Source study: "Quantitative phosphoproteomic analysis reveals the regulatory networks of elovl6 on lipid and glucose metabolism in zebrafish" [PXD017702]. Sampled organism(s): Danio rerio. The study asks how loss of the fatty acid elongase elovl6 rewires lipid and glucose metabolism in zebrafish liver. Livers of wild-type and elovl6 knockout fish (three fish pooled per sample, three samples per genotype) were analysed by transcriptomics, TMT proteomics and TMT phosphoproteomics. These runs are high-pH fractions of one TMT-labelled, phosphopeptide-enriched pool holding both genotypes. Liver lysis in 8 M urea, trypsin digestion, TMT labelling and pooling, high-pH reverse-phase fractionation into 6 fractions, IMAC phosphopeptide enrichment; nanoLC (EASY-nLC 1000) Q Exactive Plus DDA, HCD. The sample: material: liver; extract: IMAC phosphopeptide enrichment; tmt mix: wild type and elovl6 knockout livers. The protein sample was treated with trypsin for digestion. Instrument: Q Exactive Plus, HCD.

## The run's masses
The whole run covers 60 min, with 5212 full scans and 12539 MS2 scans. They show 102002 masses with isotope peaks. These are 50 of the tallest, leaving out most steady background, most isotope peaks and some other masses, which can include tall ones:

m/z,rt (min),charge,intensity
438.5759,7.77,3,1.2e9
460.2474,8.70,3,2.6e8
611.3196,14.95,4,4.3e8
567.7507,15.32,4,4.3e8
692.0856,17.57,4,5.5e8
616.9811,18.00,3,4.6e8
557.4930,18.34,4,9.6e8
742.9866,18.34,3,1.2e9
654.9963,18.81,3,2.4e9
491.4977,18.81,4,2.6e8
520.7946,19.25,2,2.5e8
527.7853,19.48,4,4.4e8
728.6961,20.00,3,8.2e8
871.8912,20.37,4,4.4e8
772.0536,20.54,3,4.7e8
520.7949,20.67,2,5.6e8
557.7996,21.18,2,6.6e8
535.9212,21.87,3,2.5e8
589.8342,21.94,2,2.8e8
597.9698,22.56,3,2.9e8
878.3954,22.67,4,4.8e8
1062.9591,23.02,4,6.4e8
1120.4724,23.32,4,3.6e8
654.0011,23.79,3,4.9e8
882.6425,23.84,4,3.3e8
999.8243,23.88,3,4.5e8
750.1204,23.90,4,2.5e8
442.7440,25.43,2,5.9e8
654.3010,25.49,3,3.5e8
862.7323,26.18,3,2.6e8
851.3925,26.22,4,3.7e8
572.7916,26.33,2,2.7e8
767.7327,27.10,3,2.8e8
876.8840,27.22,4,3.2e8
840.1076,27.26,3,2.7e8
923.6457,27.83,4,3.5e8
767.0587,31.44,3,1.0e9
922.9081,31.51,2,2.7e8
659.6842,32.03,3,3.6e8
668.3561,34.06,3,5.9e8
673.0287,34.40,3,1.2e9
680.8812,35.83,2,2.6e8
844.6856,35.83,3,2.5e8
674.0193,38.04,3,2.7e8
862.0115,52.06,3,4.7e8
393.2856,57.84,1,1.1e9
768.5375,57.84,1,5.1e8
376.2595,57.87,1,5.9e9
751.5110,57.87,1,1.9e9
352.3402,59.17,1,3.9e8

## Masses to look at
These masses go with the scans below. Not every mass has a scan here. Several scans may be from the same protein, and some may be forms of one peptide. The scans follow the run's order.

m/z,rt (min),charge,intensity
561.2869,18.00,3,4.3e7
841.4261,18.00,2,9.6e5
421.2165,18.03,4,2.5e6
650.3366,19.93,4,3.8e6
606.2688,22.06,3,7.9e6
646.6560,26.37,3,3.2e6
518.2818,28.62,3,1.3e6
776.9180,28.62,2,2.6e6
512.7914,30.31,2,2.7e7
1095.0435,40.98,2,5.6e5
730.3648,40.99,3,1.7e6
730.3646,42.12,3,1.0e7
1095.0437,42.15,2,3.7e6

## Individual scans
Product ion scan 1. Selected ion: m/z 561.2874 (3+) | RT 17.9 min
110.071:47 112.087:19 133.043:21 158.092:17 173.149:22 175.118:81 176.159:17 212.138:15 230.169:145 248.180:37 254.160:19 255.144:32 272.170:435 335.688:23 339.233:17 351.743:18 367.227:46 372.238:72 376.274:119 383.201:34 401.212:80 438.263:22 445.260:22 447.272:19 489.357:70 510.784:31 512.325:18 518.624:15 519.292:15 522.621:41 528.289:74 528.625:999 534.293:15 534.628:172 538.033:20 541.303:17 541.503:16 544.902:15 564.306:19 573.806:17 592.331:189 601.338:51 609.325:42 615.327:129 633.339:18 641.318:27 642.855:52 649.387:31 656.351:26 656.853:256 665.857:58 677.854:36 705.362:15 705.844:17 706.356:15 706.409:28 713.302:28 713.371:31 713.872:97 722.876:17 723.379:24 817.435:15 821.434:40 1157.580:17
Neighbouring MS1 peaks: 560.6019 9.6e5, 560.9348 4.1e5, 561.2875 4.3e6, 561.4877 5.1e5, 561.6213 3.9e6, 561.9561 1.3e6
Putative peptide: (+229.16)-HAGS(+79.97)FK(+229.16)DEPR
Estimated confidence: firm
From: Rho guanine nucleotide exchange factor 16 isoform X1 (arhgef16, A0A8M2BEQ4)
Fragment assignments: 110.071: imm H, 112.087: imm R-NH3, 158.092: y(1)-NH3, 175.118: y(1), 230.169: cleaved tag, 254.160: y(2)-H2O, 255.144: y(2)-NH3, 272.170: y(2), 339.233: a(1), 367.227: b(1), 383.201: y(3)-H2O, 401.212: y(3), 438.263: b(2), 510.784: y(6)++, 528.625: parent-H3PO4+++, 564.306: b(4)-H3PO4, 573.806: y(8)-H3PO4++, 592.331: b(7)-H3PO4++, 609.325: y(9)-H3PO4++, 641.318: b(7)++, 656.853: b(8)-H3PO4++, 705.844: b(8)++

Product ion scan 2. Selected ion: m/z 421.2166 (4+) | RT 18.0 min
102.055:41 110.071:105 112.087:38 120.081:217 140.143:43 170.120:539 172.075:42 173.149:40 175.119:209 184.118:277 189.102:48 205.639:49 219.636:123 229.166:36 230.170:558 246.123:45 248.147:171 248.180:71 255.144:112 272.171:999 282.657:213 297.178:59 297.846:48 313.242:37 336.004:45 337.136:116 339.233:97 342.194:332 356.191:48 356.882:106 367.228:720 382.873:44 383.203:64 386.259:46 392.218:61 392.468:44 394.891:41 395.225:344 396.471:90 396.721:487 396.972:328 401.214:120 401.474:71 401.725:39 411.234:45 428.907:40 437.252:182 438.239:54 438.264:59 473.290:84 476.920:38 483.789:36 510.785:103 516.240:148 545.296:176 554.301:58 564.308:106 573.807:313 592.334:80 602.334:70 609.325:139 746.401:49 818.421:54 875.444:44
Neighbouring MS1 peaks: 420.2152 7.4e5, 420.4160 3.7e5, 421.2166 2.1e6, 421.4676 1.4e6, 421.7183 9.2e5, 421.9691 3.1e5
Same neutral mass as scan 1, in a different charge state and at about the same time. The peaks in common include scan 1's b(1), b(2), y(1), y(2), y(3) and y(6)++.
Putative peptide: (+229.16)-HAGS(+79.97)FK(+229.16)DEPR
Estimated confidence: firm
From: Rho guanine nucleotide exchange factor 16 isoform X1 (arhgef16, A0A8M2BEQ4)
Fragment assignments: 102.055: imm E, 110.071: imm H, 112.087: imm R-NH3, 120.081: imm F, 175.119: y(1), 184.118: b(1)++, 219.636: b(2)++, 230.170: cleaved tag, 248.147: b(3)++, 255.144: y(2)-NH3, 272.171: y(2), 282.657: b(4)-H3PO4++, 339.233: a(1), 356.191: b(5)-H3PO4++, 367.228: b(1), 383.203: y(3)-H2O, 396.721: parent-H3PO4++++, 396.972: parent-H3PO4++++ 13C, 401.214: y(3), 437.252: y(5)++, 438.264: b(2), 473.290: int. K(+229.16)D, 510.785: y(6)++, 516.240: y(4), 545.296: y(7)-H3PO4++, 564.308: b(4)-H3PO4, 573.807: y(8)-H3PO4++, 592.334: b(7)-H3PO4++, 602.334: int. K(+229.16)DE, 609.325: y(9)-H3PO4++

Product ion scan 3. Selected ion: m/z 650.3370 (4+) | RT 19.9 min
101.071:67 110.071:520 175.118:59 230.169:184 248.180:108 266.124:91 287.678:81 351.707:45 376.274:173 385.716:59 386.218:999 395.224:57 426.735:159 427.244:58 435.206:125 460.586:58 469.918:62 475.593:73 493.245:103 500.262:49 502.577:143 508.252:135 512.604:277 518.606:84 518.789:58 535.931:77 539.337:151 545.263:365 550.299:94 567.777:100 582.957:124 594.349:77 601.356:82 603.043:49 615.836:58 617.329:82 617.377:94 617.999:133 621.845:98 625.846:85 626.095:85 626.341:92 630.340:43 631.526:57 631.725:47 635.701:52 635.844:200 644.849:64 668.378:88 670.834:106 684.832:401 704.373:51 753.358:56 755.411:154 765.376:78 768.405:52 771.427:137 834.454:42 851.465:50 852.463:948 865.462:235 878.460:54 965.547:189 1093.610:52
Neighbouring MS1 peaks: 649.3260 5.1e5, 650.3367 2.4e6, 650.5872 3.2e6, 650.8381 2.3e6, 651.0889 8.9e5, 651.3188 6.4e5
Putative peptide: (+229.16)-TSRQS(+79.97)PPAPHHQLPSEYK(+229.16)
Estimated confidence: firm
From: Pleckstrin homology domain-containing family A member 7 (plekha7, B6RSP1)
Fragment assignments: 101.071: imm Q, 110.071: imm H, 230.169: cleaved tag, 266.124: int. HQ, 287.678: b(3)++, 351.707: b(4)++, 376.274: y(1), 386.218: b(5)-H3PO4++, 426.735: y(5)++, 435.206: b(5)++, 500.262: int. PPAPH, 502.577: b(11)+++, 512.604: y(11)+++, 518.789: b(8)-H3PO4++, 539.337: y(2), 545.263: b(12)+++, 567.777: b(8)++, 582.957: b(13)+++, 615.836: y(8)++, 625.846: parent-H3PO4++++, 626.095: parent-H3PO4++++ 13C, 626.341: parent-H3PO4++++ 13C2, 635.844: b(10)-H3PO4++, 668.378: y(3), 684.832: b(10)++, 704.373: b(11)-H3PO4++, 753.358: b(11)++, 755.411: y(4), 768.405: y(11)++, 771.427: b(5)-H3PO4, 834.454: y(5)-H2O, 852.463: y(5), 865.462: y(13)++, 965.547: y(6), 1093.610: y(7)

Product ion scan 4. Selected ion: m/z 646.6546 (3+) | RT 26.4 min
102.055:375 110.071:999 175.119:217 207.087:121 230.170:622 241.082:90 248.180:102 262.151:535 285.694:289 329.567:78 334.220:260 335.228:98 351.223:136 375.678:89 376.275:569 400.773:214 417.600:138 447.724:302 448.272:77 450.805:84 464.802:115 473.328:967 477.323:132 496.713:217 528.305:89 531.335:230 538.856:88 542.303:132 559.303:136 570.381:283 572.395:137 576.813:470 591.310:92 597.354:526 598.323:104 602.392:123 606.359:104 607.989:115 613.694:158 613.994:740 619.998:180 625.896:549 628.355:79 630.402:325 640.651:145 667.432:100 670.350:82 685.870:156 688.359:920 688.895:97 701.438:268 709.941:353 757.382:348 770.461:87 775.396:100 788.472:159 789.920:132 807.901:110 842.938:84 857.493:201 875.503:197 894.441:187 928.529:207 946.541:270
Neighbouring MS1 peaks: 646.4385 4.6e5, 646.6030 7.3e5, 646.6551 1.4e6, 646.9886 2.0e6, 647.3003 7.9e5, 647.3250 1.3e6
Putative peptide: (+229.16)-TLSVASSAHS(+79.97)PSLESR
Estimated confidence: firm
From: BTB/POZ domain-containing protein KCTD12.1 (kctd12.1, Q804Q4)
Fragment assignments: 102.055: imm E, 110.071: imm H, 175.119: y(1), 230.170: cleaved tag, 262.151: y(2), 447.724: y(8)-H3PO4++, 496.713: y(8)++, 531.335: b(3), 542.303: b(9)++, 576.813: b(10)-H3PO4++, 591.310: y(5), 613.994: parent-H3PO4+++, 630.402: b(4), 640.651: parent-H2O+++, 670.350: y(6)-H2O, 688.359: y(6), 701.438: b(5), 757.382: y(7)-H3PO4, 770.461: b(6)-H2O, 788.472: b(6), 789.920: b(14)-H3PO4++, 857.493: b(7)-H2O, 875.503: b(7), 894.441: y(8)-H3PO4, 928.529: b(8)-H2O, 946.541: b(8)

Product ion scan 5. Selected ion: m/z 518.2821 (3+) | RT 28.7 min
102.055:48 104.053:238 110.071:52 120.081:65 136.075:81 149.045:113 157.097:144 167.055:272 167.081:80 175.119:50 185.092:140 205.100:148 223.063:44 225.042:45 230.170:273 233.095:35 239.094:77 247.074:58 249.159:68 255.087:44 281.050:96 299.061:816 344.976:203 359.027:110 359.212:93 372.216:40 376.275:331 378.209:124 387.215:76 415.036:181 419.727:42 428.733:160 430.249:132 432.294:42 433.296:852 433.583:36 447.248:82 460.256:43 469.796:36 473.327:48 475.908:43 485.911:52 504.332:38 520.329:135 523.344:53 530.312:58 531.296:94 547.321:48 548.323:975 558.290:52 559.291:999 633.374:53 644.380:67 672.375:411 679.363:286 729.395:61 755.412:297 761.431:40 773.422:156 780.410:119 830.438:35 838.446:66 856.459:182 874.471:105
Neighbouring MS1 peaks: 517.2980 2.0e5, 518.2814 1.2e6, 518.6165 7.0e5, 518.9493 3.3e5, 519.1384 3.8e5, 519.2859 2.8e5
Putative peptide: (+229.16)-EAEITTMDGK(+229.16)
Estimated confidence: firm
From: Fatty acid-binding protein 10-A, liver basic (fabp10a, Q9I8L5)
Fragment assignments: 102.055: imm E, 104.053: imm M, 205.100: int. TM-CO, 230.170: cleaved tag, 233.095: int. TM, 247.074: int. MD, 359.212: b(1), 376.275: y(1), 430.249: b(2), 433.296: y(2), 530.312: y(3)-H2O, 531.296: a(3), 548.323: y(3), 559.291: b(3), 644.380: a(4), 672.375: b(4), 679.363: y(4), 755.412: b(5)-H2O, 773.422: b(5), 780.410: y(5), 856.459: b(6)-H2O, 874.471: b(6)

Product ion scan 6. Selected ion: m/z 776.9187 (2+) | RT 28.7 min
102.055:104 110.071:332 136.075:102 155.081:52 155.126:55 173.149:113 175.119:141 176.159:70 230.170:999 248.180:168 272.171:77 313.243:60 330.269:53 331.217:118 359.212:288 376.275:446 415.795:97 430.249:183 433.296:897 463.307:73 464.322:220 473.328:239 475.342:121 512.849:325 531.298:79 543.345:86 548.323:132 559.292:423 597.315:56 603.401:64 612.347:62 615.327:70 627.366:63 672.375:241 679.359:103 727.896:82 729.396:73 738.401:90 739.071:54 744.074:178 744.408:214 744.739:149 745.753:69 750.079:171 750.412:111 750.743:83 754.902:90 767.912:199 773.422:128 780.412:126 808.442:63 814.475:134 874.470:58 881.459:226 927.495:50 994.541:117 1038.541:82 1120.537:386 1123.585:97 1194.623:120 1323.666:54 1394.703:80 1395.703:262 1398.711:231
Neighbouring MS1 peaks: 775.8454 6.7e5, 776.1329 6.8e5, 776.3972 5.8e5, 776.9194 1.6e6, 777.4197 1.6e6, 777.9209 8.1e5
The same neutral mass as scan 5, at another charge and at about the same time. Shared peaks include scan 5's b(4), b(5), b(6), y(1), y(2), y(3), y(4) and y(5).
Putative peptide: (+229.16)-EAEITTMDGK(+229.16)
Estimated confidence: firm
From: Fatty acid-binding protein 10-A, liver basic (fabp10a, Q9I8L5)
Fragment assignments: 102.055: imm E, 230.170: cleaved tag, 331.217: a(1), 359.212: b(1), 376.275: y(1), 430.249: b(2), 433.296: y(2), 531.298: a(3), 548.323: y(3), 559.292: b(3), 672.375: b(4), 679.359: y(4), 767.912: parent-H2O++, 773.422: b(5), 780.412: y(5), 874.470: b(6), 881.459: y(6), 994.541: y(7), 1120.537: b(8), 1123.585: y(8), 1194.623: y(9)

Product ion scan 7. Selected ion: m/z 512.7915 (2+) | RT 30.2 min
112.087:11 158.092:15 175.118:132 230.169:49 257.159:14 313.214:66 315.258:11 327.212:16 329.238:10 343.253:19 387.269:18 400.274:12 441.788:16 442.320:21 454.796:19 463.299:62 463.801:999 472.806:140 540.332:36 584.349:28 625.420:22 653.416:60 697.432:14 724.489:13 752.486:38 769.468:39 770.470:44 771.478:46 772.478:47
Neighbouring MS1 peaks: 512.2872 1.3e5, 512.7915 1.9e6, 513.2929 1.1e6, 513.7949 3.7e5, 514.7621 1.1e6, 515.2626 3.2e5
Putative peptide: (+229.16)-LGGT(+79.97)LVR
Estimated confidence: firm
From: Actopaxin (parvaa, Q6DRM4)
Fragment assignments: 112.087: imm R-NH3, 158.092: y(1)-NH3, 175.118: y(1), 230.169: cleaved tag, 257.159: y(2)-NH3, 315.258: a(1), 343.253: b(1), 387.269: y(3), 400.274: b(2), 463.801: parent-H3PO4++, 540.332: b(4)-H3PO4, 584.349: y(6)-H3PO4, 653.416: b(5)-H3PO4, 752.486: b(6)-H3PO4

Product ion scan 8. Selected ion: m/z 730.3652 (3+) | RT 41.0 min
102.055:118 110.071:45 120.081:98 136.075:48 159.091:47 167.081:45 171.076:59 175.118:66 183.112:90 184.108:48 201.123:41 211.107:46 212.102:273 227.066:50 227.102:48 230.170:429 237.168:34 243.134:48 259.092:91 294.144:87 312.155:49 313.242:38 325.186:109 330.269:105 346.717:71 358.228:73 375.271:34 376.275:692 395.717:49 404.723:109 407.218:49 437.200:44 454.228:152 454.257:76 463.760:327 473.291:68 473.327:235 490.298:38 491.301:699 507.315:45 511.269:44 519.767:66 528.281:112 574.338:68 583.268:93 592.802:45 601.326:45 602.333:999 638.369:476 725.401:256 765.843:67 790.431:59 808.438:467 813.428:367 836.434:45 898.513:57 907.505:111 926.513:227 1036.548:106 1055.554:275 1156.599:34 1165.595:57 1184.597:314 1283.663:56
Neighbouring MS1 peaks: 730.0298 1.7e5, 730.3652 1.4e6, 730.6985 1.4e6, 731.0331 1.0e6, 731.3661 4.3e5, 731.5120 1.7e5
Putative peptide: (+42.01)-SDK(+229.16)PNLEEVT(+79.97)SFDK(+229.16)
Estimated confidence: good
From: Thymosin beta (tmsb4x, Q45QT2)
Fragment assignments: 102.055: a(1), 120.081: imm F, 184.108: int. PN-CO, 212.102: int. PN, 227.066: b(2)-H2O, 230.170: cleaved tag, 243.134: int. LE, 259.092: int. EE, 325.186: int. PNL, 376.275: y(1), 404.723: y(5)-H3PO4++, 407.218: b(5)++, 454.228: int. PNLE, 454.257: y(6)-H3PO4++, 463.760: b(6)++, 473.291: y(2)-H2O, 491.301: y(2), 519.767: b(7)-NH3++, 528.281: b(7)++, 574.338: a(3), 583.268: int. PNLEE, 592.802: b(8)++, 602.333: b(3), 638.369: y(3), 725.401: y(4), 808.438: y(5)-H3PO4, 813.428: b(5), 898.513: a(6), 907.505: y(6)-H3PO4, 926.513: b(6), 1036.548: y(7)-H3PO4, 1055.554: b(7), 1156.599: a(8), 1165.595: y(8)-H3PO4, 1184.597: b(8), 1283.663: b(9)

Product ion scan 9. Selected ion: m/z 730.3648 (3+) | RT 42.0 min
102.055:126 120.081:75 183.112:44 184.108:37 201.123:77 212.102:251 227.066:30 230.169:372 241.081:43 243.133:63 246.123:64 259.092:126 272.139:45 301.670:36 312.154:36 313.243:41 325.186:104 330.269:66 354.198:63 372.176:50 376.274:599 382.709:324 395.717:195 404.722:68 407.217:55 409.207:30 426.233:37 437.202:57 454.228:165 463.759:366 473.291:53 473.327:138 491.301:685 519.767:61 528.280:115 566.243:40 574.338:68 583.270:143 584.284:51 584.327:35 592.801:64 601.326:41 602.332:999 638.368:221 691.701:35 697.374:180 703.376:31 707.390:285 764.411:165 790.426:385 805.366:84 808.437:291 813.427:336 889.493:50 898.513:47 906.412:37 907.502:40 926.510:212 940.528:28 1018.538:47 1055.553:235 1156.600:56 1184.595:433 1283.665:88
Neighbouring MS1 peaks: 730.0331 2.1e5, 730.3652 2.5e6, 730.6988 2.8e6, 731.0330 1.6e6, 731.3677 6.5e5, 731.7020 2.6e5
The same precursor as scan 8. A modification may sit on another residue here, which would move the fragments between the two sites. Shared peaks include that scan's b(7), b(7)++, b(8), b(8)++, b(9), y(1), y(2) and y(3).
Putative peptide: (+42.01)-SDK(+229.16)PNLEEVTS(+79.97)FDK(+229.16)
Estimated confidence: firm
From: Thymosin beta (tmsb4x, Q45QT2)
Fragment assignments: 102.055: a(1), 120.081: imm F, 183.112: int. VT-H2O, 184.108: int. PN-CO, 201.123: int. VT, 212.102: int. PN, 227.066: b(2)-H2O, 230.169: cleaved tag, 241.081: int. EE-H2O, 243.133: int. LE, 259.092: int. EE, 301.670: b(3)++, 325.186: int. PNL, 354.198: y(4)-H3PO4++, 372.176: int. LEE, 376.274: y(1), 404.722: y(5)-H3PO4++, 407.217: b(5)++, 454.228: int. PNLE, 463.759: b(6)++, 473.291: y(2)-H2O, 491.301: y(2), 519.767: b(7)-NH3++, 528.280: b(7)++, 574.338: a(3), 583.270: int. PNLEE, 584.284: b(8)-NH3++, 584.327: b(3)-H2O, 592.801: b(8)++, 602.332: b(3), 638.368: y(3), 707.390: y(4)-H3PO4, 805.366: y(4), 808.437: y(5)-H3PO4, 813.427: b(5), 898.513: a(6), 906.412: y(5), 907.502: y(6)-H3PO4, 926.510: b(6), 1055.553: b(7), 1156.600: a(8), 1184.595: b(8), 1283.665: b(9)

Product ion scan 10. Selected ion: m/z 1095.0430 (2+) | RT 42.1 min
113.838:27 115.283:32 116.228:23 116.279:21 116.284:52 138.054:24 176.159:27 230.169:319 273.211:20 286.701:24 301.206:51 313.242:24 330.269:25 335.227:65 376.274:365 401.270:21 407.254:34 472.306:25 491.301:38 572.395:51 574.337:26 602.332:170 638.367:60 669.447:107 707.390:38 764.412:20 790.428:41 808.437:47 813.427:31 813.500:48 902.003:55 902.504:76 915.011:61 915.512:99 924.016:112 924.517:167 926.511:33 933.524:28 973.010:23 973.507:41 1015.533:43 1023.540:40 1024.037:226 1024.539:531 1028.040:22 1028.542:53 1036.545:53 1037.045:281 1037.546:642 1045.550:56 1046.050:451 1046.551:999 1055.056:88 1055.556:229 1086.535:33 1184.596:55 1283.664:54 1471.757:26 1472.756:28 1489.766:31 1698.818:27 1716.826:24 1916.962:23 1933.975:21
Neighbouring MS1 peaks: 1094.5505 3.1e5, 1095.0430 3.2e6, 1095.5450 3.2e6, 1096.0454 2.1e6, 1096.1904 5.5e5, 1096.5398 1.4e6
The same neutral mass as scan 9, at another charge and at about the same time. The peaks in common include that scan's b(5), b(6), b(7), b(8), b(9), y(1), y(2) and y(3).
Putative peptide: (+42.01)-SDK(+229.16)PNLEEVTS(+79.97)FDK(+229.16)
Estimated confidence: good
Alternatives: (+42.01)-SDK(+229.16)PNLEEVT(+79.97)SFDK(+229.16) [speculative]
Too few site-determining ions to place the modification firmly.
From: Thymosin beta (tmsb4x, Q45QT2)
Fragment assignments (top candidate): 230.169: cleaved tag, 376.274: y(1), 491.301: y(2), 574.337: a(3), 602.332: b(3), 638.367: y(3), 707.390: y(4)-H3PO4, 808.437: y(5)-H3PO4, 813.427: b(5), 924.016: y(12)-H3PO4++, 924.517: y(12)-H3PO4++ 13C, 926.511: b(6), 973.010: y(12)++, 973.507: y(12)++ 13C, 1036.545: y(7)-H3PO4, 1037.546: b(7)-H2O, 1046.050: parent-H3PO4++, 1046.551: parent-H3PO4++ 13C, 1055.556: b(7), 1086.535: parent-NH3++, 1184.596: b(8), 1283.664: b(9), 1489.766: y(11)-H3PO4

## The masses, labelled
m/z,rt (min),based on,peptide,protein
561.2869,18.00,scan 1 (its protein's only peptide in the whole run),(+229.16)-HAGS(+79.97)FK(+229.16)DEPR,arhgef16 (rests on one peptide)
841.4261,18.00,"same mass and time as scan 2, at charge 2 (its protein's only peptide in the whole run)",(+229.16)-HAGS(+79.97)FK(+229.16)DEPR,arhgef16 (rests on one peptide)
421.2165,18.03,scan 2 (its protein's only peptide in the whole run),(+229.16)-HAGS(+79.97)FK(+229.16)DEPR,arhgef16 (rests on one peptide)
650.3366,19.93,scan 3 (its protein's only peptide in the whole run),(+229.16)-TSRQS(+79.97)PPAPHHQLPSEYK(+229.16),plekha7 (rests on one peptide)
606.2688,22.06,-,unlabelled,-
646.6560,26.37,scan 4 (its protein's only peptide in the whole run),(+229.16)-TLSVASSAHS(+79.97)PSLESR,kctd12.1 (rests on one peptide)
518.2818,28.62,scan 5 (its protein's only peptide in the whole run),(+229.16)-EAEITTMDGK(+229.16),fabp10a (rests on one peptide)
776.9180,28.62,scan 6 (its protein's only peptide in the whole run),(+229.16)-EAEITTMDGK(+229.16),fabp10a (rests on one peptide)
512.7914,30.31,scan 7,(+229.16)-LGGT(+79.97)LVR,parvaa
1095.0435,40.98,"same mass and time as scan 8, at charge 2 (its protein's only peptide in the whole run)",(+42.01)-SDK(+229.16)PNLEEVT(+79.97)SFDK(+229.16),tmsb4x (rests on one peptide)
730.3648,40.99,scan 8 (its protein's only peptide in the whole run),(+42.01)-SDK(+229.16)PNLEEVT(+79.97)SFDK(+229.16),tmsb4x (rests on one peptide)
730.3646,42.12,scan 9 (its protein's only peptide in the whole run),(+42.01)-SDK(+229.16)PNLEEVTS(+79.97)FDK(+229.16),tmsb4x (rests on one peptide)
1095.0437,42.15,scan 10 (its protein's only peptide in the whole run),(+42.01)-SDK(+229.16)PNLEEVTS(+79.97)FDK(+229.16) (site uncertain),tmsb4x (rests on one peptide)